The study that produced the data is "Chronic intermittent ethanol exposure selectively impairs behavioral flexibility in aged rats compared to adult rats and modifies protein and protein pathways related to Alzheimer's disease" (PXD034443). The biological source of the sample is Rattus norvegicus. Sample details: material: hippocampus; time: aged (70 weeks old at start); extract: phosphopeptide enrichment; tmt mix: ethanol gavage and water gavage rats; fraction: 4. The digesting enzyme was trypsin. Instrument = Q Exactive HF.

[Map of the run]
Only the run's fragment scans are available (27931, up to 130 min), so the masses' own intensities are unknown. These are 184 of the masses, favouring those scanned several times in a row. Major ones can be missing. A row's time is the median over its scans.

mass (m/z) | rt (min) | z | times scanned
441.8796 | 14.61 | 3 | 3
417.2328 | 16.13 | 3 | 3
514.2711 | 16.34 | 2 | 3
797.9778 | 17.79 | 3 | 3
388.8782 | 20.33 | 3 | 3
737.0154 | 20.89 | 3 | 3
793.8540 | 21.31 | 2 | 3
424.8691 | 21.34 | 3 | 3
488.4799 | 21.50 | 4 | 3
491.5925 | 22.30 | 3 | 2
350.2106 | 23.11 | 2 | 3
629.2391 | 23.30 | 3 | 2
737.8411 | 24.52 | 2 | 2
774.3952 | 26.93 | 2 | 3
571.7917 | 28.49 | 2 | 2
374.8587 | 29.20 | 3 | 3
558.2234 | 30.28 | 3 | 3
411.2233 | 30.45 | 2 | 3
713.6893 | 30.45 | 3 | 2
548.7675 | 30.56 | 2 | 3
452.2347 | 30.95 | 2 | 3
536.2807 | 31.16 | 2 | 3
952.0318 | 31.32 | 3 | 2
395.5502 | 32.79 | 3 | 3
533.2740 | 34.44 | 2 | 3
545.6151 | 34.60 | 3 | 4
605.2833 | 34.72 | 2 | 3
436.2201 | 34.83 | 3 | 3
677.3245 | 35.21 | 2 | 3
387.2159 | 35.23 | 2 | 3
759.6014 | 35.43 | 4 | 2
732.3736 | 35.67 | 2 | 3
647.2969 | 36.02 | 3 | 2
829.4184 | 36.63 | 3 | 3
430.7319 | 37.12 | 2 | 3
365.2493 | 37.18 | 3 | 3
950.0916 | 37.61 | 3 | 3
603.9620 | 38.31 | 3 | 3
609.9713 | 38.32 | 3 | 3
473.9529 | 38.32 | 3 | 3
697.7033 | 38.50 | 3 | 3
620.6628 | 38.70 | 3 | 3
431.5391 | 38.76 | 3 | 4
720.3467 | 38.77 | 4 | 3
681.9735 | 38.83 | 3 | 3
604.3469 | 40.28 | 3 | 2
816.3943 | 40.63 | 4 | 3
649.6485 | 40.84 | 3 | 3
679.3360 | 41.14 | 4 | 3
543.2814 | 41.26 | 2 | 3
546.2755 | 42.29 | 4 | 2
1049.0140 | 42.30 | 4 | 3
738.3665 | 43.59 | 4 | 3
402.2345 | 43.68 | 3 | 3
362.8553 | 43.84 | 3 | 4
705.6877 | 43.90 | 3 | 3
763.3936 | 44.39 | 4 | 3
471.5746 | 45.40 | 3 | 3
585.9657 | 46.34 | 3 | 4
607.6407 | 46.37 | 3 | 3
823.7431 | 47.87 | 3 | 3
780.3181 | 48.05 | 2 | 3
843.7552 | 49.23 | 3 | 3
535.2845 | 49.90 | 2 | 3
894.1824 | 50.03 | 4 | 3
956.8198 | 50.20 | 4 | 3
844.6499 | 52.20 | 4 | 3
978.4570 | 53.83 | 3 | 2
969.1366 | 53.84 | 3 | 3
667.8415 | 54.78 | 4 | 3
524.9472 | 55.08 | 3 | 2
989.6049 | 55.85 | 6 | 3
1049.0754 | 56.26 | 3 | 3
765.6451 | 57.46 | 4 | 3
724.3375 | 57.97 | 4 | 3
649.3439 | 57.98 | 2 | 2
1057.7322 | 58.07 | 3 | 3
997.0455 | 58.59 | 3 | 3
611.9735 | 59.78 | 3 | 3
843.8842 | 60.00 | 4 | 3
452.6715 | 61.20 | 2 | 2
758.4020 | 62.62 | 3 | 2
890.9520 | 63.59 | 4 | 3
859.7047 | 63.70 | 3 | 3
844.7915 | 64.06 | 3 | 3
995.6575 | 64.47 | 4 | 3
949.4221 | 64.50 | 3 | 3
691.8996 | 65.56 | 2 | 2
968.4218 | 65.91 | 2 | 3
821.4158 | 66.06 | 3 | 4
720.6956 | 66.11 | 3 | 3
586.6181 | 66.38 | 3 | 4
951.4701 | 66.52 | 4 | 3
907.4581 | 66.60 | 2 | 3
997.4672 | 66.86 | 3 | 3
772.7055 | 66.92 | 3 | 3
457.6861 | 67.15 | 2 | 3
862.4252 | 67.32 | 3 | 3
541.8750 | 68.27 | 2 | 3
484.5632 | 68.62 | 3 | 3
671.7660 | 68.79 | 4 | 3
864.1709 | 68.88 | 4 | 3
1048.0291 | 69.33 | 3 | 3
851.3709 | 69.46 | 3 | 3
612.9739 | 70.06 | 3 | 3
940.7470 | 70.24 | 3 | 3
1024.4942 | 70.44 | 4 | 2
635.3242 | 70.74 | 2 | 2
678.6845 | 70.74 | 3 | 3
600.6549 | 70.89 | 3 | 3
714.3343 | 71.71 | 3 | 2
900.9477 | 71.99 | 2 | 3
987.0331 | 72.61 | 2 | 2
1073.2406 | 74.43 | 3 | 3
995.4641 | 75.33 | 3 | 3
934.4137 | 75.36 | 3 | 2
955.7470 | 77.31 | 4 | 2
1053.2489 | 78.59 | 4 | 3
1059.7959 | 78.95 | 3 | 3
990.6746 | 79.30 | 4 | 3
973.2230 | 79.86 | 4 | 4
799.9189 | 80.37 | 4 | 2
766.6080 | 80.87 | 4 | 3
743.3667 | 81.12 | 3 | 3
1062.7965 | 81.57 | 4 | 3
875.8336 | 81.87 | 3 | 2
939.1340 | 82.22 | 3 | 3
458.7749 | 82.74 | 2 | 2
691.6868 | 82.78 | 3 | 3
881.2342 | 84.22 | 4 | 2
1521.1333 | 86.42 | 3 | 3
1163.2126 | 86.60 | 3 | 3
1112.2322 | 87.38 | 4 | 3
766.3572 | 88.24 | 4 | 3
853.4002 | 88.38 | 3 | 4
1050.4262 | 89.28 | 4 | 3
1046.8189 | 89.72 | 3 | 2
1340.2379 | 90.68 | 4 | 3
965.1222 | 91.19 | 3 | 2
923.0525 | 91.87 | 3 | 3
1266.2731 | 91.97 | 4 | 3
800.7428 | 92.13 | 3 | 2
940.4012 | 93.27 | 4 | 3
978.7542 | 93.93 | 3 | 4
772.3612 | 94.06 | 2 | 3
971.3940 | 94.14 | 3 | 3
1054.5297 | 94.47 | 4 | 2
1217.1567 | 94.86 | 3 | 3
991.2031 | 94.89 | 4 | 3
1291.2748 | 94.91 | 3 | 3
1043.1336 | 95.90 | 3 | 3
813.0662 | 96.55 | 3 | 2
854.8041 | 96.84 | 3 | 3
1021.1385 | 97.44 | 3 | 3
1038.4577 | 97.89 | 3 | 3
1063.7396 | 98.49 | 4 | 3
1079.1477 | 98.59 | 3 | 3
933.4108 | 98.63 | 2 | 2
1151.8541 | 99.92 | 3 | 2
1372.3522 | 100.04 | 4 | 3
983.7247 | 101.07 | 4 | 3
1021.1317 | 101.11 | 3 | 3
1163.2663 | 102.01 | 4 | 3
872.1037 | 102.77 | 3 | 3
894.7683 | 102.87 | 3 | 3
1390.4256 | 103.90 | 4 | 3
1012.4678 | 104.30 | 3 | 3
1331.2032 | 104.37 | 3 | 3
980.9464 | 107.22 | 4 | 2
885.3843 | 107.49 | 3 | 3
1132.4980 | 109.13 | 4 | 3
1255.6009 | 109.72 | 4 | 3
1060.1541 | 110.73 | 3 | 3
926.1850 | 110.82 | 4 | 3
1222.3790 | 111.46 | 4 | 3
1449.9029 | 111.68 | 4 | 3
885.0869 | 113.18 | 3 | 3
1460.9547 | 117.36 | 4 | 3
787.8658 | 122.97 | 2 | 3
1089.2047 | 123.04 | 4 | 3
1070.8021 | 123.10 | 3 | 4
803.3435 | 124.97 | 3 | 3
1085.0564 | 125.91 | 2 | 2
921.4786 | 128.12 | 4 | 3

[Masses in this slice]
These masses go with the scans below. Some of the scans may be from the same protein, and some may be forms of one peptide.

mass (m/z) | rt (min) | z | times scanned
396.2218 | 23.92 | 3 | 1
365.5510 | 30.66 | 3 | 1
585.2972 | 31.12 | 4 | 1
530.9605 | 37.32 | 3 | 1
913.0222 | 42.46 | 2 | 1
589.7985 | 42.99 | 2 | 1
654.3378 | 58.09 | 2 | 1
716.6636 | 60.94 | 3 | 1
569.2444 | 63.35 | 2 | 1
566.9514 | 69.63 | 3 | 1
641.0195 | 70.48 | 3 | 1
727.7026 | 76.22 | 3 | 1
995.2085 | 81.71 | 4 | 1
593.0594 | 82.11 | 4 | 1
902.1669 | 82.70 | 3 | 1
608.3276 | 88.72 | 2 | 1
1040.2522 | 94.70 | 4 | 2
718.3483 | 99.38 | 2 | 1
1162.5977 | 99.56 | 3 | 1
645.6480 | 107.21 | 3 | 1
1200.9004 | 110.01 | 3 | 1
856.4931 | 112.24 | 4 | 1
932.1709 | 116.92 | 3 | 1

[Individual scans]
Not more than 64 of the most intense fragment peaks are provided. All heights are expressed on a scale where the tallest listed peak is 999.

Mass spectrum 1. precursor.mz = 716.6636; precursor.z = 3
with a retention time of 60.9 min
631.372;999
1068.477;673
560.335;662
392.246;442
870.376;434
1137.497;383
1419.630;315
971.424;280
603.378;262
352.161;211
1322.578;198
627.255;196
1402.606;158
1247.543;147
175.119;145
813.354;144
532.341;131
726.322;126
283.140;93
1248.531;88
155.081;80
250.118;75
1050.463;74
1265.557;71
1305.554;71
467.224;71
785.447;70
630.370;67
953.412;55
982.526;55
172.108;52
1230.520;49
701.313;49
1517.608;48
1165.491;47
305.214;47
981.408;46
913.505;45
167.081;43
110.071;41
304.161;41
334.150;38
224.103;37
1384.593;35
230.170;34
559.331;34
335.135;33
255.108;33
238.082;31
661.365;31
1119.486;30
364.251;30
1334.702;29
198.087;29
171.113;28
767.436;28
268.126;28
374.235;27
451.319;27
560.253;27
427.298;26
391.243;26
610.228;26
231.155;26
Peak identities: y(1) +R (175.12), y(2) +E (304.16), y(3) +Y (467.22), y(4) +C(+57.02) (627.26), y(5) +V (726.32), y(6) +S (813.35), y(7) +G (870.38), y(8) +T (971.42), y(9) +P (1068.48), y(13) (1517.61), b(1) +(+304.21)-S (392.25), b(3) +PA (560.34), b(4) +A (631.37), b(6) +PG (785.45), b(7) +Q (913.51), y(4)-NH3 (610.23), y(8)-H2O (953.41), y(9)-H2O (1050.46), y(10)-H3PO4 (1137.50), y(11)-H3PO4 (1265.56), y(12)-H3PO4 (1322.58), y(13)-H3PO4 (1419.63), b(6)-H2O (767.44), b(8)-H3PO4 (982.53), a(1) (364.25), a(3) (532.34), a(4) (603.38), int PG (155.08), int PGQ (283.14), cleaved tag (305.21)
Proposed peptide: (+304.21)-SPAAPGQS(+79.97)PTGSVC(+57.02)YER, probability 99%
Protein: Cold shock domain-containing protein E1 (Csde1, P18395)

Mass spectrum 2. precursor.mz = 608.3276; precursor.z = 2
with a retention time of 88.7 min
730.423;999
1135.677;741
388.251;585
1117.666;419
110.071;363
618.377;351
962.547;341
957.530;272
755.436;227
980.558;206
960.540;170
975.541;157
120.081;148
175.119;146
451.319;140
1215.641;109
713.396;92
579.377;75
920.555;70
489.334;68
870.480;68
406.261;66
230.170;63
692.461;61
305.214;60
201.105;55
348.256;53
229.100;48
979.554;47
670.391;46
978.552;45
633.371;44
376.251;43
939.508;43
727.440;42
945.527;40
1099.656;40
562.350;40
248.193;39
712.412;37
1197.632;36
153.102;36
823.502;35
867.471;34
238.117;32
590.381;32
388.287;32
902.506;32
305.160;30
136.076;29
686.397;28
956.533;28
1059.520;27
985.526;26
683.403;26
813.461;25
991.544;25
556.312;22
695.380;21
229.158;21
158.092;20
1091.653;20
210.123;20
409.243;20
Peak identities: y(1) +R (175.12), y(5) (633.37), y(6) +P (730.42), y(1)-NH3 (158.09), y(2)-NH3 (305.16), y(6)-H2O (712.41), y(6)-NH3 (713.40), b(4)-H3PO4 (683.40), precursor (1215.64), int PPTL (409.24), int PPTLF (556.31), imm F (120.08), cleaved tag (305.21)
Proposed peptide: (+304.21)-T(+79.97)PPTLFR, probability 99%
Protein: Phospholipid-transporting ATPase (Atp8a2, A0A8I5ZQP3)

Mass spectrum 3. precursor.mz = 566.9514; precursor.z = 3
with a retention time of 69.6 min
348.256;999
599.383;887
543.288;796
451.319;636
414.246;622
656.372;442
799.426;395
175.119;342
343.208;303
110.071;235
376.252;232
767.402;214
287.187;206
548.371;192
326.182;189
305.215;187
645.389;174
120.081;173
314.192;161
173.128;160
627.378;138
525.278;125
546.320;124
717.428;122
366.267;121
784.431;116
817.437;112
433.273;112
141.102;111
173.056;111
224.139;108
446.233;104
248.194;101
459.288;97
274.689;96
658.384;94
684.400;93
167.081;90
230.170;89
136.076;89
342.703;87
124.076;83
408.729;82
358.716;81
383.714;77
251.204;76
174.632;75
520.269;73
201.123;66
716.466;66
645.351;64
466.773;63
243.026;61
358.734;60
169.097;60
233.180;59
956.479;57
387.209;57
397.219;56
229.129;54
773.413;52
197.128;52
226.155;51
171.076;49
Peak identities: y(1) +R (175.12), y(3) +PA (343.21), y(4) +A (414.25), y(5) +E (543.29), y(6) +L (656.37), y(7) +Q (784.43), y(9) +GD (956.48), b(1) +(+304.21)-A (376.25), y(2)-NH3 (229.13), y(3)-NH3 (326.18), y(4)-NH3 (397.22), y(5)-H2O (525.28), y(7)-NH3 (767.40), y(7)-H2O²⁺ (383.71), b(2)-H2O (459.29), b(3)-H3PO4 (546.32), b(4)-H3PO4 (645.39), b(6)-H3PO4 (817.44), a(1) (348.26), int AP-CO (141.10), int AP (169.10), int GD (173.06), cleaved tag (305.22)
Proposed peptide: (+304.21)-ATS(+79.97)VGDQLEAPAR, probability 50% / (+304.21)-AT(+79.97)SVGDQLEAPAR, probability 50%
Protein: Phospholipid-transporting ATPase (Atp8a2, A0A8I5ZQP3)

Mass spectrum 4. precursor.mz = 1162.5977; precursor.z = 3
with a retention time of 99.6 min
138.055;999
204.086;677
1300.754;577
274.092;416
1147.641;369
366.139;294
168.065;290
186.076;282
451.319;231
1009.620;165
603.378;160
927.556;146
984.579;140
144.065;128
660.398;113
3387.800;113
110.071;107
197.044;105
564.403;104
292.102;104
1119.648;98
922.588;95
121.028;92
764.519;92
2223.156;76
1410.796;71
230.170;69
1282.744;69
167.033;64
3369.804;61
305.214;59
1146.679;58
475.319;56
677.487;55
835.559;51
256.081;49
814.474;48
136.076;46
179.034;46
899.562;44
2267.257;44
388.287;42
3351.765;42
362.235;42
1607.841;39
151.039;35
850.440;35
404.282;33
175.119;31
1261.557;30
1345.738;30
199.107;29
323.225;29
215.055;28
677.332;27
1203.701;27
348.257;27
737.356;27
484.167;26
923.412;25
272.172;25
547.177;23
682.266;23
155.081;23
Peak identities: y(1) +K(+304.21) (451.32), y(2) +I (564.40), y(3) +L (677.49), y(4) +S (764.52), y(5) +A (835.56), y(6) +S (922.59), y(7) +S (1009.62), y(8) +H (1146.68), y(9) +G (1203.70), y(10) +P (1300.75), b(1) +(+304.21)-G (362.24), b(2) +L (475.32), b(3) +Q (603.38), b(4) +G (660.40), b(6) +PG (814.47), b(7) +L (927.56), b(8) +G (984.58), b(9) +Y (1147.64), b(11) +PT (1345.74), y(10)-H2O (1282.74), y(11)-H2O (1410.80), a(7) (899.56), a(9) (1119.65), imm H (110.07), imm Y (136.08), cleaved tag (305.21)
Proposed peptide: (+304.21)-GLQGPGLGYPTS(+79.97)STEDLQPGHSSASLIK(+304.21), probability 40% / (+304.21)-GLQGPGLGYPTSS(+79.97)TEDLQPGHSSASLIK(+304.21), probability 40% / (+304.21)-GLQGPGLGYPTSST(+79.97)EDLQPGHSSASLIK(+304.21), probability 15%
Protein: KIAA1549 homolog (Kiaa1549, D3Z9D0)

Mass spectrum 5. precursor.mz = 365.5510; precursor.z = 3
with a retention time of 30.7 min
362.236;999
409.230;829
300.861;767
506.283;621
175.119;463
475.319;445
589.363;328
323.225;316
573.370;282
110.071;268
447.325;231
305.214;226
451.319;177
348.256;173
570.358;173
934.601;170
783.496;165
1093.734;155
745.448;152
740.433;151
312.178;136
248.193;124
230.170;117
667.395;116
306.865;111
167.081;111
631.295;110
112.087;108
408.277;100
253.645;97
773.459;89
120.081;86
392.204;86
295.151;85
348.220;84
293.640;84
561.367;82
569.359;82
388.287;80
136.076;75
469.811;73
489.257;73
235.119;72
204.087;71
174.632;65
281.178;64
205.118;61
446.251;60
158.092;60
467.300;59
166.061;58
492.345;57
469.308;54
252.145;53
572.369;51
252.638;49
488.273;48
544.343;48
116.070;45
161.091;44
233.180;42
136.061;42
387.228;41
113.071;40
Peak identities: y(1) +R (175.12), y(2) +H (312.18), y(3) +P (409.23), y(3)²⁺ (205.12), y(4) +P (506.28), y(4)²⁺ (253.65), b(1) +(+304.21)-G (362.24), b(2) +L (475.32), b(3) +N (589.36), y(1)-NH3 (158.09), y(2)-NH3 (295.15), y(3)-NH3 (392.20), y(4)-H2O (488.27), y(4)-NH3 (489.26), a(2) (447.33), a(3) (561.37), int PH (235.12), imm H (110.07), imm R-NH3 (112.09), cleaved tag (305.21)
Proposed peptide: (+304.21)-GLNPPHR, probability 99%
Protein: ArfGAP with FG repeats 2 (Agfg2, A0A8I5ZV55)

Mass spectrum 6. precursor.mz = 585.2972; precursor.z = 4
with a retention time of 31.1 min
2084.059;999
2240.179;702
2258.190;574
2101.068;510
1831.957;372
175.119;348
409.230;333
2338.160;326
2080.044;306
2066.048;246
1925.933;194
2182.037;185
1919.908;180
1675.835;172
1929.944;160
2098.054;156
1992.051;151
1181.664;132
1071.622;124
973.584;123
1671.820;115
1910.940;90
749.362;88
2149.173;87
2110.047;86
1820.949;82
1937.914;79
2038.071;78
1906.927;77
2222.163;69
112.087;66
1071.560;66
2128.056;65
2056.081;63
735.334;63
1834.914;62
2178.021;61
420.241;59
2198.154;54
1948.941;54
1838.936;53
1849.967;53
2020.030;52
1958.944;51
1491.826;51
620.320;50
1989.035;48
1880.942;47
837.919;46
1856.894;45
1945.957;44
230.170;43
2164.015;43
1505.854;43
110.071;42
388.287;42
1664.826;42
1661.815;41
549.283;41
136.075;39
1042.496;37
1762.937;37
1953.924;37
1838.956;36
Peak identities: y(1) +R (175.12), y(3) +PH (409.23), b(1) +(+304.21)-D (420.24), b(2) +E (549.28), b(3) +A (620.32), b(4) +E (749.36), b(5) +K(+304.21) (1181.66), b(8) +PAR (1505.85), b(10) +PC(+57.02) (1762.94), b(11) +S(+79.97) (1929.94), y(6)-H3PO4 (735.33), y(10)-H3PO4 (1491.83), y(13)-H3PO4 (1820.95), b(11)-H3PO4 (1831.96), precursor (2338.16), imm H (110.07), imm R-NH3 (112.09)
Proposed peptide: (+304.21)-DEAEK(+304.21)PARPC(+57.02)S(+79.97)PHR, probability 99%
Protein: Active breakpoint cluster region-related protein (Abr, A0A8I6A3Q6)

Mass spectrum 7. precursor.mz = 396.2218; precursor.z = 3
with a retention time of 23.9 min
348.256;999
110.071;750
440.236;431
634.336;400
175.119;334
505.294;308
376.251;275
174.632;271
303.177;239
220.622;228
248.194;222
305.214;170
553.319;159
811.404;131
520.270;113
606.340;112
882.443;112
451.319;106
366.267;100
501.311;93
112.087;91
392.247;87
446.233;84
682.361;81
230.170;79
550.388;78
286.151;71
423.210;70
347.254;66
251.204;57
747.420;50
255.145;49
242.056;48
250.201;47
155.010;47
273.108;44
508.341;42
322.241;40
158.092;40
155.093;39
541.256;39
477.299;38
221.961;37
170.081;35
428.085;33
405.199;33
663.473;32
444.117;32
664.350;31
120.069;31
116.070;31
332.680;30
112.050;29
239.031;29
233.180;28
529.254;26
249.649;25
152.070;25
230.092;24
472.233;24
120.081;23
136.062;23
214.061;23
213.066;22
Peak identities: y(1) +R (175.12), y(2) +Q (303.18), y(3) +H (440.24), y(3)²⁺ (220.62), y(4) +L (553.32), y(5) +E (682.36), y(6) +E (811.40), b(1) +(+304.21)-A (376.25), b(2) +E (505.29), b(3) +E (634.34), b(4) +L (747.42), y(1)-NH3 (158.09), y(2)-NH3 (286.15), y(3)-NH3 (423.21), y(5)-H2O (664.35), y(5)-H2O²⁺ (332.68), a(1) (348.26), a(2) (477.30), a(3) (606.34), imm H (110.07), imm R-NH3 (112.09), cleaved tag (305.21)
Proposed peptide: (+304.21)-AEELHQR, probability 99%
Protein: Tubulin-specific chaperone C (Tbcc, M0R7S2)

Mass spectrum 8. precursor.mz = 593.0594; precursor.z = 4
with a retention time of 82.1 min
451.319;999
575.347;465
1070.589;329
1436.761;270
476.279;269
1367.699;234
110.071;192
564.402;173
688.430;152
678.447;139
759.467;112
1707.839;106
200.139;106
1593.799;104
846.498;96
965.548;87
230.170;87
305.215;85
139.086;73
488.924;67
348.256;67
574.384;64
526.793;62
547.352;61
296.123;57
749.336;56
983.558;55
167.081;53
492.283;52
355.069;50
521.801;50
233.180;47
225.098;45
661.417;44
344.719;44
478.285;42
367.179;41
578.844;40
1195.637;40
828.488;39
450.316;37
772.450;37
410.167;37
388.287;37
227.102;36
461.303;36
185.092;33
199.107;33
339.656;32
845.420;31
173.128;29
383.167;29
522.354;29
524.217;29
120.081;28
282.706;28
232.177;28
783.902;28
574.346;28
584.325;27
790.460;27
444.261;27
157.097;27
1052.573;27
Peak identities: y(1) +K(+304.21) (451.32), y(2) +I (564.40), y(2)²⁺ (282.71), y(3) +N (678.45), b(2) +(+304.21)-GN (476.28), b(3) +V (575.35), b(4) +L (688.43), b(5) +A (759.47), b(6) +S (846.50), b(7) +H (983.56), b(7)²⁺ (492.28), b(8) +S (1070.59), b(9)²⁺ +P (584.33), y(3)-NH3 (661.42), y(4)-NH3 (790.46), y(5)-NH3²⁺ (444.26), b(6)-H2O (828.49), b(7)-H2O (965.55), b(8)-H2O (1052.57), b(8)-H2O²⁺ (526.79), b(11)-H3PO4 (1367.70), b(13)-H3PO4 (1593.80), b(14)-H3PO4 (1707.84), a(3) (547.35), int SP-CO (157.10), int SP-H2O (167.08), int SP (185.09), int PE-CO (199.11), int SH (225.10), int PE (227.10), int ASHS (383.17), imm H (110.07), cleaved tag (305.22)
Proposed peptide: (+304.21)-GNVLASHSPMS(+79.97)PENIK(+304.21), probability 95%
Protein: Dedicator of cyto-kinesis 3 (Dock3, F1M4N6)

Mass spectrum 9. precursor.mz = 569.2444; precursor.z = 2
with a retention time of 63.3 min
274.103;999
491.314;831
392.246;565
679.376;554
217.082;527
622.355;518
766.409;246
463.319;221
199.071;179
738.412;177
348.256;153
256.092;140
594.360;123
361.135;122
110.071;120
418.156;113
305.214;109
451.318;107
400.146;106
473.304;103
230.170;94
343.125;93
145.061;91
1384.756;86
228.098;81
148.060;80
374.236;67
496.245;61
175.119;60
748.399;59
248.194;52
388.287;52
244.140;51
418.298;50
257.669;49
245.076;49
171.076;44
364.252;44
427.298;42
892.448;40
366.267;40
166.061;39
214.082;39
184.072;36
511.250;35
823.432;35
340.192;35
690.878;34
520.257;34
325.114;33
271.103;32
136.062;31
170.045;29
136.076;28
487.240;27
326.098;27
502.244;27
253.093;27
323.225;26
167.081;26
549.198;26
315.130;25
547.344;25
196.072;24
Peak identities: y(1) +E (148.06), b(1) +(+304.21)-S (392.25), b(2) +V (491.31), b(3) +M (622.36), b(4) +G (679.38), b(5) +S (766.41), b(6) +G (823.43), y(2)-H3PO4 (217.08), y(3)-H3PO4 (274.10), y(4)-H3PO4 (361.14), y(5)-H3PO4 (418.16), y(6)-H3PO4 (549.20), b(2)-H2O (473.30), b(5)-H2O (748.40), b(7)-H3PO4 (892.45), a(1) (364.25), a(2) (463.32), a(3) (594.36), a(5) (738.41), precursor-H3PO4²⁺ (520.26), int GS (145.06), cleaved tag (305.21)
Proposed peptide: (+304.21)-SVMGSGS(+79.97)E, probability 99%
Protein: Cx9C motif-containing protein 4 (Cmc4, A6KNC3)

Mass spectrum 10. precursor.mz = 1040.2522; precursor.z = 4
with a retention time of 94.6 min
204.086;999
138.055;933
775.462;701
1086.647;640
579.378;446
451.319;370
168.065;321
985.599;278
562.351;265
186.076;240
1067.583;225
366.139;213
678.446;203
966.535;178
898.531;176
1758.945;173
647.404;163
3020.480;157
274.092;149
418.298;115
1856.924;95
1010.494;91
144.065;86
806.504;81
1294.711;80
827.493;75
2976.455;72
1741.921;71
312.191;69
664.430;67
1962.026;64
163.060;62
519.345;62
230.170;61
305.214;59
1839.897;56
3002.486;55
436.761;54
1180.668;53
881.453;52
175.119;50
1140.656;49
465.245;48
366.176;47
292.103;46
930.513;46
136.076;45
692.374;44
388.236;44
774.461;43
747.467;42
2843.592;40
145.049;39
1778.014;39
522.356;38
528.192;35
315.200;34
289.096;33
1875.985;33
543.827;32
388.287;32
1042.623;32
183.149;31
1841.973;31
Peak identities: y(1) +K(+304.21) (451.32), b(1) +(+304.21)-I (418.30), b(4) +EVE (775.46), a(2) (519.35), cleaved tag (305.21)
Proposed peptide: (+304.21)-IEVEPM(+15.99)EIETTEEELSLDIEPTPEDTTEEGK(+304.21) with an M+1 precursor, probability 20% / (+304.21)-DSLEPSSM(+15.99)EASPEMHPPTRLSPQQAFPRTGGSGLSR, probability 10% / none of these, probability 70%
Protein: Ribosomal protein S6 kinase (Rps6ka2, A0A8I6AWJ2), if the peptide is right

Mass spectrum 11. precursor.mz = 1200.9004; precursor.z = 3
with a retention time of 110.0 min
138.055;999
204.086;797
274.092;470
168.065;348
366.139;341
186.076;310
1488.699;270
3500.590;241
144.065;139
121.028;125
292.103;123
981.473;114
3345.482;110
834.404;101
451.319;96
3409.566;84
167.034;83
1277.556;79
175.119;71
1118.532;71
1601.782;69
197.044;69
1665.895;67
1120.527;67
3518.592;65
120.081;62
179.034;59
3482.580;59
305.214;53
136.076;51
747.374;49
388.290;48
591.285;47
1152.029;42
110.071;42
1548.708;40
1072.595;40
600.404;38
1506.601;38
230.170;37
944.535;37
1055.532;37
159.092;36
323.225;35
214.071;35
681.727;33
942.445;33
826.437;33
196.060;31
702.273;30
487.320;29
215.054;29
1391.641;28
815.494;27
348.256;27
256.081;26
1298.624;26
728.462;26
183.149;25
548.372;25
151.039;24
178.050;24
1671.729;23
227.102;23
Peak identities: y(1) +R (175.12), y(6) (591.29), y(8) +GV (747.37), y(9) +S (834.40), y(10) +F (981.47), y(11) +H (1118.53), y(13) +LC(+57.02) (1391.64), y(14) +P (1488.70), y(15) +L (1601.78), y(21)²⁺ (1152.03), b(4) (826.44), b(8) (1298.62), b(2)-H3PO4 (487.32), b(3)-H3PO4 (600.40), b(4)-H3PO4 (728.46), b(5)-H3PO4 (815.49), b(6)-H3PO4 (944.54), b(7)-H3PO4 (1072.60), imm H (110.07), imm F (120.08), imm W (159.09), cleaved tag (305.21)
Proposed peptide: (+304.21)-S(+79.97)LLQSEQQPSWTDDLPLC(+57.02)HFSGVGSASNR, probability 99%
Protein: TGF-beta activated kinase 1/MAP3K7 binding protein 1 (Tab1, A0A0U1RRU5)

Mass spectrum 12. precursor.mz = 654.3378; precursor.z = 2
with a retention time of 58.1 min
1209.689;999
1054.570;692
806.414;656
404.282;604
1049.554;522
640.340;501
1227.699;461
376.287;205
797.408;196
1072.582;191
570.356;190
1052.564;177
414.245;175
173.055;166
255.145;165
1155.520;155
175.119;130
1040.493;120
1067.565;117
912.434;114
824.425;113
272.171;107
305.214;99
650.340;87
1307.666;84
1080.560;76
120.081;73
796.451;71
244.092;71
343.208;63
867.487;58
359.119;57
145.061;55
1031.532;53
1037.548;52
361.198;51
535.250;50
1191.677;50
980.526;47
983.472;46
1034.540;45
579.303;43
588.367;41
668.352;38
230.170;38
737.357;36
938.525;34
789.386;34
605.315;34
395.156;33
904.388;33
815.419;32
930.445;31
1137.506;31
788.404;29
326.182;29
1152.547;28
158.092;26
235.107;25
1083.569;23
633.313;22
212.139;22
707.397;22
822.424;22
Peak identities: y(1) +R (175.12), y(2) +P (272.17), y(3) +A (343.21), y(4) +A (414.25), y(6) +PE (640.34), y(8) +PS(+79.97) (904.39), b(1) +(+304.21)-V (404.28), y(1)-NH3 (158.09), y(2)-NH3 (255.15), y(3)-NH3 (326.18), y(8)-H3PO4 (806.41), b(3)-H3PO4 (570.36), b(5)-H3PO4 (796.45), b(6)-H3PO4 (867.49), b(7)-H3PO4 (938.53), a(1) (376.29), precursor (1307.67), cleaved tag (305.21)
Proposed peptide: (+304.21)-VPS(+79.97)PEAAPR, probability 99%
Protein: PAXX, non-homologous end joining factor (Paxx, A0A0G2QC22)

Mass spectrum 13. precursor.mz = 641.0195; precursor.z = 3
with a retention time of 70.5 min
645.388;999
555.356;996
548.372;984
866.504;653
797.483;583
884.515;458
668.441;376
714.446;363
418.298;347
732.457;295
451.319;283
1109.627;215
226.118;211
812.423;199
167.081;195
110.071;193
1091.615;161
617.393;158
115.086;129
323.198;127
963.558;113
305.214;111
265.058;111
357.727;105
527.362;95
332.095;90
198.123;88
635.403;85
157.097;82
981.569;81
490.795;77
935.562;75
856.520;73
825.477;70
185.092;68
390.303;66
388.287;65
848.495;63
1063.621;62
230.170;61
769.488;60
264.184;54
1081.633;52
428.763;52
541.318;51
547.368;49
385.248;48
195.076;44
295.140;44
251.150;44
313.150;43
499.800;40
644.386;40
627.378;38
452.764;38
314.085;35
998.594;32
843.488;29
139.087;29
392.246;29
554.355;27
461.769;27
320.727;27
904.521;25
Peak identities: y(1) +K(+304.21) (451.32), y(2) +P (548.37), y(4) +PS(+79.97) (812.42), b(1) +(+304.21)-L (418.30), b(2) +H (555.36), b(3) +L (668.44), b(4) +E (797.48), b(5) +S (884.52), b(6) +P (981.57), b(7) +Q (1109.63), y(3)-H3PO4 (617.39), y(4)-H3PO4 (714.45), y(4)-H3PO4²⁺ (357.73), b(5)-H2O (866.50), b(6)-H2O (963.56), b(7)-H2O (1091.62), a(1) (390.30), a(2) (527.36), a(4) (769.49), a(5) (856.52), a(7) (1081.63), int SP-CO (157.10), int SP-H2O (167.08), int SP (185.09), int PQ-CO (198.12), int PQ (226.12), int HL (251.15), int PS(+79.97) (265.06), int SPQ-H2O (295.14), int SPQ (313.15), imm H (110.07), cleaved tag (305.21)
Proposed peptide: (+304.21)-LHLESPQPS(+79.97)PK(+304.21), probability 99%
Protein: Cdc42 effector protein 2 (Cdc42ep2, Q5PQP4)

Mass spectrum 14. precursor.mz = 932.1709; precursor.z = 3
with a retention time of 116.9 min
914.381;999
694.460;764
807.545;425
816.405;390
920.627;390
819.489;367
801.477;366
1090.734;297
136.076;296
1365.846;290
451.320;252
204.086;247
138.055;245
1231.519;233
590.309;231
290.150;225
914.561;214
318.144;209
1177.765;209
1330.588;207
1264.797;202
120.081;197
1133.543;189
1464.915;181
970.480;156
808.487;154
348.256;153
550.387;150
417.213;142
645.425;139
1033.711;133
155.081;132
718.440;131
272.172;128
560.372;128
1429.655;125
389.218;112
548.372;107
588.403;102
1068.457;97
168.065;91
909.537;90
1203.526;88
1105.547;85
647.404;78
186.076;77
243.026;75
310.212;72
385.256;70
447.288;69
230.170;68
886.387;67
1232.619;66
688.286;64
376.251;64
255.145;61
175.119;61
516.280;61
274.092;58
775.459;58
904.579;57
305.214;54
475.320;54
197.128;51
Peak identities: y(1) +R (175.12), y(2) +P (272.17), y(3) +L (385.26), y(6) +PVL (694.46), y(7) +L (807.55), y(8) +L (920.63), y(9) +L (1033.71), y(10) +G (1090.73), y(11) +S (1177.77), y(12) +S (1264.80), y(13) +T (1365.85), y(14) +V (1464.92), b(3) +(+304.21)-SES(+79.97) (688.29), b(5) +PE (914.38), b(7) +PG (1068.46), b(8) +Y (1231.52), b(9) +V (1330.59), b(10) +V (1429.66), y(2)-NH3 (255.15), b(3)-H3PO4 (590.31), b(5)-H3PO4 (816.41), b(7)-H3PO4 (970.48), b(8)-H3PO4 (1133.54), b(9)-H3PO4 (1232.62), a(5) (886.39), a(8) (1203.53), int PG (155.08), int PV (197.13), int LPV (310.21), int PGY (318.14), int PGYV (417.21), int PGYVV (516.28), imm Y (136.08), cleaved tag (305.21)
Proposed peptide: (+304.21)-SES(+79.97)PEPGYVVTSSGLLLPVLLPR, probability 95% / (+304.21)-S(+79.97)ESPEPGYVVTSSGLLLPVLLPR, probability 5%
Protein: Alsin (Als2, P0C5Y8)

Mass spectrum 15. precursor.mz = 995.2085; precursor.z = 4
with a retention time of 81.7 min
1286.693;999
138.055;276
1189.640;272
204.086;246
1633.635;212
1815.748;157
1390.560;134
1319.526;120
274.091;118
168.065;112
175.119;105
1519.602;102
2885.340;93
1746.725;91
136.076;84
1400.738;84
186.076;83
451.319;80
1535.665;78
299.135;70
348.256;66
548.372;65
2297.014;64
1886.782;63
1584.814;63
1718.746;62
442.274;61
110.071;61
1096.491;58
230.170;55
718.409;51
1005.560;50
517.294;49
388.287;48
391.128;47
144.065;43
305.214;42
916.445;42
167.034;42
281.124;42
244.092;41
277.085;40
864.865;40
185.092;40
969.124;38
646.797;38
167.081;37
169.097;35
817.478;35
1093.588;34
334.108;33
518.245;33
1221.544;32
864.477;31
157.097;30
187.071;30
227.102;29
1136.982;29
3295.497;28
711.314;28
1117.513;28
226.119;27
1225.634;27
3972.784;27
Peak identities: y(1) +R (175.12), y(6) (718.41), y(7) +V (817.48), y(9) +TS (1005.56), y(11) +PS (1189.64), y(12) +P (1286.69), y(13) +N (1400.74), y(15) +PS (1584.81), b(1) +(+304.21)-H (442.27), b(8) (1319.53), b(9) +A (1390.56), b(10) +E (1519.60), b(12) +GG (1633.64), b(13) +L (1746.73), b(6)-H3PO4²⁺ (518.25), b(8)-H3PO4 (1221.54), b(9)-H3PO4²⁺ (646.80), b(10)-H3PO4²⁺ (711.31), b(12)-H3PO4 (1535.67), b(13)-H2O²⁺ (864.87), b(14)-H2O (1815.75), b(15)-H2O (1886.78), int VG (157.10), int PS-H2O (167.08), int PS (185.09), int EG (187.07), int EGG (244.09), int EM(+15.99) (277.09), int PSN-H2O (281.12), int PSN (299.14), int GEM(+15.99) (334.11), int GGEM(+15.99) (391.13), imm H (110.07), cleaved tag (305.21)
Proposed peptide: (+304.21)-HHS(+79.97)EEEGEAEGGLSAVGGEM(+15.99)PSNPPSTSVSLETLR, probability 90%
Protein: Calmin (Clmn, A0A8I5ZQ75)

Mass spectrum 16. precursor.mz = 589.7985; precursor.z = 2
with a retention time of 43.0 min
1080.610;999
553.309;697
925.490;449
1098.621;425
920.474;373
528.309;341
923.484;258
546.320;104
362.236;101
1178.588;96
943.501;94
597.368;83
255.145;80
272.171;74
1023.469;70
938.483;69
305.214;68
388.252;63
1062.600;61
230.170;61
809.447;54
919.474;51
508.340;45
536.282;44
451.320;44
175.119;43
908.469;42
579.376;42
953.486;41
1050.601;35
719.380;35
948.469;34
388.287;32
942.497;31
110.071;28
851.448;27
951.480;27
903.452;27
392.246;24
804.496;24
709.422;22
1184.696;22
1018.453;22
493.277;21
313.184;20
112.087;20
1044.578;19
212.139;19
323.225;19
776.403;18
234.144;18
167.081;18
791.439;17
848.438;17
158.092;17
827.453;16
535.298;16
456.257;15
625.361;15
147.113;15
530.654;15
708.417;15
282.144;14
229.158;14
Peak identities: y(1) +R (175.12), y(2) +P (272.17), y(4) +PS (456.26), y(5) +P (553.31), b(1) +(+304.21)-G (362.24), y(1)-NH3 (158.09), y(2)-NH3 (255.15), y(5)-H2O (535.30), y(5)-NH3 (536.28), y(7)-H3PO4 (719.38), b(3)-H3PO4 (528.31), b(4)-H3PO4 (625.36), b(6)-H3PO4 (809.45), precursor (1178.59), int PPS (282.14), imm R-NH3 (112.09), cleaved tag (305.21)
Proposed peptide: (+304.21)-GPS(+79.97)PPSPR, probability 99%
Protein: Calmin (Clmn, A0A8I5ZQ75)

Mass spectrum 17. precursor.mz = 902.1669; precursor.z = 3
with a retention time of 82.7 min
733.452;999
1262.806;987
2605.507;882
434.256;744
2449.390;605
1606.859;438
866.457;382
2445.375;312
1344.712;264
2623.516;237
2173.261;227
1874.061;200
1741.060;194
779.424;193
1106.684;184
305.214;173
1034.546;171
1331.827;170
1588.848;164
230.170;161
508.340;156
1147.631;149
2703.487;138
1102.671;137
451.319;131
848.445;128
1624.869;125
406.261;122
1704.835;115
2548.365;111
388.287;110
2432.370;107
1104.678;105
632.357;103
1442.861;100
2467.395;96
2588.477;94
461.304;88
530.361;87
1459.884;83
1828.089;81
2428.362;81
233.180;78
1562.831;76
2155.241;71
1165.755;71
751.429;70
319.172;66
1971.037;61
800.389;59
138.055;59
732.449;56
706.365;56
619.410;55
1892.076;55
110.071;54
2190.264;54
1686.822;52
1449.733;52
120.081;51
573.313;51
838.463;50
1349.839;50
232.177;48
Peak identities: y(1) +K(+304.21) (451.32), y(2) +G (508.34), y(4) +PQ (733.45), y(5) +K(+304.21) (1165.76), y(6) +P (1262.81), b(1) +(+304.21)-E (434.26), b(3) +PT (632.36), b(4) +F (779.42), b(5) +S (866.46), b(7) +PA (1034.55), b(8) +L (1147.63), y(7)-H3PO4 (1331.83), y(8)-H3PO4 (1459.88), y(11)-H3PO4 (1741.06), y(12)-H3PO4 (1828.09), y(15)-H3PO4 (2173.26), b(5)-H2O (848.45), b(10)-H3PO4 (1344.71), b(12)-H3PO4 (1874.06), a(1) (406.26), a(4) (751.43), a(5) (838.46), int PK(+304.21) (530.36), imm F (120.08), cleaved tag (305.21)
Proposed peptide: (+304.21)-EPTFSPALQS(+79.97)PK(+304.21)PQGK(+304.21), probability 99%
Protein: EMAP like 1 (Eml1, A0A8I6AD94)

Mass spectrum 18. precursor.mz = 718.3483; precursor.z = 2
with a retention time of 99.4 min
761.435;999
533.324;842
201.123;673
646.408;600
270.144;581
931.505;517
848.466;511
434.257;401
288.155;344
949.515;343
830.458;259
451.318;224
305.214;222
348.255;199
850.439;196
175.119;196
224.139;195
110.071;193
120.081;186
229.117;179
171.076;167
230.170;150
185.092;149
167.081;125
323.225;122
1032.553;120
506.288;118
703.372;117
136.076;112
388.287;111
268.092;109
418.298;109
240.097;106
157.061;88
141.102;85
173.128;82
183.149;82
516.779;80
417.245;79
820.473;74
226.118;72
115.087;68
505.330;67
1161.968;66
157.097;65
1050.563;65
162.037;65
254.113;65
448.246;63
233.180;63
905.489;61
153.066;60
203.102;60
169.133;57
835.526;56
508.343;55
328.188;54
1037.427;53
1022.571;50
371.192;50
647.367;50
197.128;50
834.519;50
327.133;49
Peak identities: b(1) +(+304.21)-E (434.26), b(2) +V (533.32), b(3) +L (646.41), b(4) +D (761.44), b(5) +S (848.47), b(6) +T (949.52), b(7) +T (1050.56), y(2)-H3PO4 (201.12), y(3)-H3PO4 (288.16), b(5)-H2O (830.46), b(6)-H2O (931.51), b(7)-H2O (1032.55), a(2) (505.33), a(5) (820.47), a(7) (1022.57), int TT-H2O (185.09), int TT (203.10), int LD (229.12), int VLD (328.19), cleaved tag (305.21)
Proposed peptide: (+304.21)-EVLDSTTSS(+79.97)L, probability 70% / (+304.21)-EVLDSTTS(+79.97)SL, probability 25%
Protein: Metabotropic glutamate receptor 3 (Grm3, A0A8I6GM70)

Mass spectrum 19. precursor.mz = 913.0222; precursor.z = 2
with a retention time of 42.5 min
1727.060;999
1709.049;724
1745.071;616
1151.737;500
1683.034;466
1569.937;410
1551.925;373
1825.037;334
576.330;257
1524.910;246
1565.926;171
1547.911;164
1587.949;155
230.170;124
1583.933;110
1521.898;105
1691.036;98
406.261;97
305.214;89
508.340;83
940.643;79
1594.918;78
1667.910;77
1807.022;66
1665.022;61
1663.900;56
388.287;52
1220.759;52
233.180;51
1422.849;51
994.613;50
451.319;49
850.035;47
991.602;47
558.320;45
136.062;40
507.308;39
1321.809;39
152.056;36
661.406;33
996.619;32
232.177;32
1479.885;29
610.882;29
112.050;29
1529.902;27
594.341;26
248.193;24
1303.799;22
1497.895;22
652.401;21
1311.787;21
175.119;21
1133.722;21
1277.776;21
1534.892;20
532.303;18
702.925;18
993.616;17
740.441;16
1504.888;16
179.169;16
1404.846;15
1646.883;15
Peak identities: y(1) +K(+304.21) (451.32), y(2) +G (508.34), y(3) +K(+304.21) (940.64), y(5) +PN (1151.74), b(1) +(+304.21)-T (406.26), b(2) +T (507.31), y(6)-H3PO4 (1220.76), y(6)-H3PO4²⁺ (610.88), y(7)-H3PO4 (1321.81), y(7)-H3PO4²⁺ (661.41), b(3)-H3PO4 (576.33), precursor (1825.04), cleaved tag (305.21)
Proposed peptide: (+304.21)-TTS(+79.97)PNK(+304.21)GK(+304.21), probability 99%
Protein: Cold shock domain-containing protein E1 (Csde1, P18395)

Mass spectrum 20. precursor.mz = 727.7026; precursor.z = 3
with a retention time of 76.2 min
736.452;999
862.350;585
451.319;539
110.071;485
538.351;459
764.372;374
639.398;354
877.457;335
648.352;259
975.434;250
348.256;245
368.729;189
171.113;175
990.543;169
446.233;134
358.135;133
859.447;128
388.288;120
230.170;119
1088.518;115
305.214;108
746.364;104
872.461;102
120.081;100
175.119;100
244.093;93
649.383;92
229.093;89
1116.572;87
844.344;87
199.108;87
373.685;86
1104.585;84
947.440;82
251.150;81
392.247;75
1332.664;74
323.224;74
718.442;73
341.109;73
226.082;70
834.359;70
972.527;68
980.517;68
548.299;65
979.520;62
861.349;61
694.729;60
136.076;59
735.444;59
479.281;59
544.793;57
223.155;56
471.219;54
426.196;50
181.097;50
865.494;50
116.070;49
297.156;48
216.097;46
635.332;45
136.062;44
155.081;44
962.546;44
Peak identities: y(1) +K(+304.21) (451.32), y(2) +S (538.35), y(3) +T (639.40), y(4) +P (736.45), y(4)²⁺ (368.73), y(5) +E (865.49), b(1) +(+304.21)-S (392.25), b(2) +S (479.28), b(5) +S(+79.97)SE (862.35), b(6) +I (975.43), b(7) +L (1088.52), y(4)-H2O (718.44), b(3)-H3PO4 (548.30), b(4)-H3PO4 (635.33), b(5)-H3PO4 (764.37), b(5)-H2O (844.34), b(6)-H3PO4 (877.46), b(7)-H3PO4 (990.54), b(9)-H3PO4 (1104.59), a(5) (834.36), a(6) (947.44), int LG (171.11), int PT-H2O (181.10), int PT (199.11), int NE-CO (216.10), int NE-H2O (226.08), int GGN (229.09), int NE (244.09), int GGNE (358.14), cleaved tag (305.21)
Proposed peptide: (+304.21)-SSS(+79.97)SEILGGNEPTSK(+304.21), probability 80% / (+304.21)-SSSS(+79.97)EILGGNEPTSK(+304.21), probability 10% / (+304.21)-SS(+79.97)SSEILGGNEPTSK(+304.21), probability 5%
Protein: X-linked retinitis pigmentosa GTPase regulator (Rpgr, A0A8I6AFA8)

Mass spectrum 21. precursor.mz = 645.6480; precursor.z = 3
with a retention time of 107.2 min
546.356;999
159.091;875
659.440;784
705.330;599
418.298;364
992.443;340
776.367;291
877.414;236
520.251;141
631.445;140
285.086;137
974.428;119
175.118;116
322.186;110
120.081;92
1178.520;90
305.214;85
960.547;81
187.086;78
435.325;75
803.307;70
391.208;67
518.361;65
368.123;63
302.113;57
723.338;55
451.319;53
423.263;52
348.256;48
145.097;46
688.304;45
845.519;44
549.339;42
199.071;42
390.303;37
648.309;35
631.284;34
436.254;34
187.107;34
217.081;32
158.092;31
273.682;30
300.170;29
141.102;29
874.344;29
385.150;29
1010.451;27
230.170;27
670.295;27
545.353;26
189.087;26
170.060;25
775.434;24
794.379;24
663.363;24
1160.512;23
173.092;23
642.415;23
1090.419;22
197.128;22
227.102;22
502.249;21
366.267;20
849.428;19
Peak identities: y(1) +R (175.12), y(2) +F (322.19), y(6) (803.31), y(7) +A (874.34), y(9) +DT (1090.42), b(1) +(+304.21)-L (418.30), b(2) +Q (546.36), b(3) +I (659.44), b(4) +W (845.52), b(5) +D (960.55), y(1)-NH3 (158.09), y(3)-H3PO4 (391.21), y(4)-H3PO4 (520.25), y(5)-H3PO4 (648.31), y(6)-H3PO4 (705.33), y(7)-H3PO4 (776.37), y(8)-H3PO4 (877.41), y(9)-H3PO4 (992.44), y(10)-H3PO4 (1178.52), b(3)-NH3 (642.42), a(1) (390.30), a(2) (518.36), a(3) (631.45), int TA-CO (145.10), int TA (173.09), int DT-CO (189.09), int DT-H2O (199.07), int DT (217.08), int IW (300.17), int WD (302.11), imm F (120.08), imm W (159.09), cleaved tag (305.21)
Proposed peptide: (+304.21)-LQIWDTAGQES(+79.97)FR, probability 99%
Protein: Ras-related protein Rab-2A (Rab2a, P05712)

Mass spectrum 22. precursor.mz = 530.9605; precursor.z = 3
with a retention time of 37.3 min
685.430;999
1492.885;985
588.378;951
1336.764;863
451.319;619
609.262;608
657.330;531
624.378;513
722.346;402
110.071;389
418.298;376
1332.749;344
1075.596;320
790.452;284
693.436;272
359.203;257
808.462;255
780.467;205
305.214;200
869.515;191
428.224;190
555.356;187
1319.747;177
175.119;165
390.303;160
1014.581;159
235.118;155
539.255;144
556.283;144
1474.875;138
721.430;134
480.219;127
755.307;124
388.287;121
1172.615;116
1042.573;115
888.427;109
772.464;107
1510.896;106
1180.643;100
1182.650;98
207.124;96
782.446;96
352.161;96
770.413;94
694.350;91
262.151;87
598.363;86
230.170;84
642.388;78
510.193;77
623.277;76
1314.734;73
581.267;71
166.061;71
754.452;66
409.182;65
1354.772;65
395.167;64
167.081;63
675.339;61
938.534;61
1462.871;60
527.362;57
Peak identities: y(1) +K(+304.21) (451.32), y(2) +H (588.38), y(3) +P (685.43), y(4) +S (772.46), y(5) +P (869.52), b(1) +(+304.21)-I (418.30), b(2) +H (555.36), y(4)-H2O (754.45), y(6)-H3PO4 (938.53), y(7)-H3PO4 (1075.60), b(3)-H3PO4 (624.38), b(4)-H3PO4 (721.43), b(5)-H3PO4 (808.46), b(5)-H2O (888.43), b(7)-H3PO4 (1042.57), a(1) (390.30), a(2) (527.36), int PH-CO (207.12), int PH (235.12), imm H (110.07), cleaved tag (305.21)
Proposed peptide: (+304.21)-IHS(+79.97)PSPHK(+304.21), probability 99%
Protein: Phagosome assembly factor 1 (Phaf1, O08654)

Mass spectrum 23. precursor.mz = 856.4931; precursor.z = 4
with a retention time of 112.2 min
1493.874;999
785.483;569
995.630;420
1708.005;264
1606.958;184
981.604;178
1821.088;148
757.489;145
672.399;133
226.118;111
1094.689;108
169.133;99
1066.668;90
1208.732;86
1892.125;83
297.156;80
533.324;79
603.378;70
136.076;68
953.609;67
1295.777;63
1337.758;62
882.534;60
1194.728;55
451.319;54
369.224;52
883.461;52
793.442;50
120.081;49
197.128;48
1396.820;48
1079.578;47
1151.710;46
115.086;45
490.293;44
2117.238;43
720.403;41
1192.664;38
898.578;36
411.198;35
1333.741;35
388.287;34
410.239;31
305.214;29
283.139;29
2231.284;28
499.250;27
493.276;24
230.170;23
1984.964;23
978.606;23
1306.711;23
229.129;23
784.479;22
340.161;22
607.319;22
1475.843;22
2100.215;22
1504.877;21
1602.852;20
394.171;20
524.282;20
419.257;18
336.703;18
Peak identities: y(3) +PPR (369.22), y(5) +PK(+304.21) (898.58), y(6) +P (995.63), y(7) +A (1066.67), y(8) +Q (1194.73), y(9) +T (1295.78), y(10) +T (1396.82), y(11) +P (1493.87), y(12) +L (1606.96), y(13) +T (1708.01), y(14) +L (1821.09), y(15) +A (1892.13), y(17) +PQ (2117.24), y(19) +GG (2231.28), b(1) +(+304.21)-N (419.26), b(2) +A (490.29), b(3) +I (603.38), b(5) +S(+79.97)L (883.46), b(7) +PV (1079.58), b(8) +I (1192.66), b(10) +GG (1306.71), b(13) +PQA (1602.85), y(6)-NH3 (978.61), y(17)-NH3 (2100.22), b(4)-H3PO4 (672.40), b(5)-H3PO4 (785.48), b(6)-H3PO4 (882.53), b(7)-H3PO4 (981.60), b(8)-H3PO4 (1094.69), b(9)-H3PO4 (1151.71), b(10)-H3PO4 (1208.73), b(13)-H3PO4 (1504.88), int PV-CO (169.13), int PV (197.13), int PQ (226.12), int GPQ (283.14), int PQA (297.16), int GGPQ (340.16), int IS(+79.97)L (394.17), int PQAL (410.24), int PTTQA (499.25), cleaved tag (305.21)
Proposed peptide: (+304.21)-NAIS(+79.97)LPVIGGPQALTLPTTQAPPK(+304.21)PPR, probability 99%
Protein: Cdc42 effector protein 2 (Cdc42ep2, Q5PQP4)

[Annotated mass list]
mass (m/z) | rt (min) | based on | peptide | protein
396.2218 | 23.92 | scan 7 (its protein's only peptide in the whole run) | (+304.21)-AEELHQR | Tbcc (rests on one peptide)
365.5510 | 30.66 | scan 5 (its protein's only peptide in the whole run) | (+304.21)-GLNPPHR | Agfg2 (rests on one peptide)
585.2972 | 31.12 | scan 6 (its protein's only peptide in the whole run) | (+304.21)-DEAEK(+304.21)PARPC(+57.02)S(+79.97)PHR | Abr (rests on one peptide)
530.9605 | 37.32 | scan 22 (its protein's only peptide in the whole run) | (+304.21)-IHS(+79.97)PSPHK(+304.21) | Phaf1 (rests on one peptide)
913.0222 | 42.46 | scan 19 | (+304.21)-TTS(+79.97)PNK(+304.21)GK(+304.21) | Csde1
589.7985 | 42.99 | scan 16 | (+304.21)-GPS(+79.97)PPSPR | Clmn
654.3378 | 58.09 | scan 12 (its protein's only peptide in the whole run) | (+304.21)-VPS(+79.97)PEAAPR | Paxx (rests on one peptide)
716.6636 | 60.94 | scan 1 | (+304.21)-SPAAPGQS(+79.97)PTGSVC(+57.02)YER | Csde1
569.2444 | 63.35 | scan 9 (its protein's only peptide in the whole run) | (+304.21)-SVMGSGS(+79.97)E | Cmc4 (rests on one peptide)
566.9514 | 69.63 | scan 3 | (+304.21)-ATS(+79.97)VGDQLEAPAR (site uncertain) | Atp8a2
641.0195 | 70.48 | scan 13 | (+304.21)-LHLESPQPS(+79.97)PK(+304.21) | Cdc42ep2
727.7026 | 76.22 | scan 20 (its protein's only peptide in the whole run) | (+304.21)-SSS(+79.97)SEILGGNEPTSK(+304.21) (site uncertain) | Rpgr (rests on one peptide)
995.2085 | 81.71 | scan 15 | (+304.21)-HHS(+79.97)EEEGEAEGGLSAVGGEM(+15.99)PSNPPSTSVSLETLR | Clmn
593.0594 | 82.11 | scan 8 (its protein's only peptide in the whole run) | (+304.21)-GNVLASHSPMS(+79.97)PENIK(+304.21) | Dock3 (rests on one peptide)
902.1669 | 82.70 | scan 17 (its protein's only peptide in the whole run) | (+304.21)-EPTFSPALQS(+79.97)PK(+304.21)PQGK(+304.21) | Eml1 (rests on one peptide)
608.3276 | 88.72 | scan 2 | (+304.21)-T(+79.97)PPTLFR | Atp8a2
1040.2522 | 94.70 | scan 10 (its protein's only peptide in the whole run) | (+304.21)-IEVEPM(+15.99)EIETTEEELSLDIEPTPEDTTEEGK(+304.21) with an M+1 precursor (only a guess) | Rps6ka2, if the peptide is right (rests on one peptide)
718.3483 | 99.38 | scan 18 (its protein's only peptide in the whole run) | (+304.21)-EVLDSTTSS(+79.97)L (site uncertain) | Grm3 (rests on one peptide)
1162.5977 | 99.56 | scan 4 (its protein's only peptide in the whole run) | (+304.21)-GLQGPGLGYPTS(+79.97)STEDLQPGHSSASLIK(+304.21) (site uncertain) | KIAA1549 homolog (D3Z9D0) (rests on one peptide)
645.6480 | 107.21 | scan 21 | (+304.21)-LQIWDTAGQES(+79.97)FR | Rab2a
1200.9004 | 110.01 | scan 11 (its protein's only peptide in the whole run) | (+304.21)-S(+79.97)LLQSEQQPSWTDDLPLC(+57.02)HFSGVGSASNR | Tab1 (rests on one peptide)
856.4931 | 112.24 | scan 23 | (+304.21)-NAIS(+79.97)LPVIGGPQALTLPTTQAPPK(+304.21)PPR | Cdc42ep2
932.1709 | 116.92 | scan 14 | (+304.21)-SES(+79.97)PEPGYVVTSSGLLLPVLLPR (site uncertain) | Als2

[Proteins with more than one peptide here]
- Scans 1 and 19: 2 peptides of Cold shock domain-containing protein E1 (Csde1, P18395). These scans cover residues 116-132 and 443-450 of its 798 residues.
- Scans 2 and 3: 2 peptides of Phospholipid-transporting ATPase (Atp8a2, A0A8I5ZQP3). These scans cover residues 44-56 and 1141-1147 of its 1188 residues.
- Scans 13 and 23: 2 peptides of Cdc42 effector protein 2 (Cdc42ep2, Q5PQP4). These scans cover residues 106-143 of its 214 residues.
- Scans 15 and 16: 2 peptides of Calmin (Clmn, A0A8I5ZQ75). These scans cover residues 531-538 and 676-710 of its 1079 residues.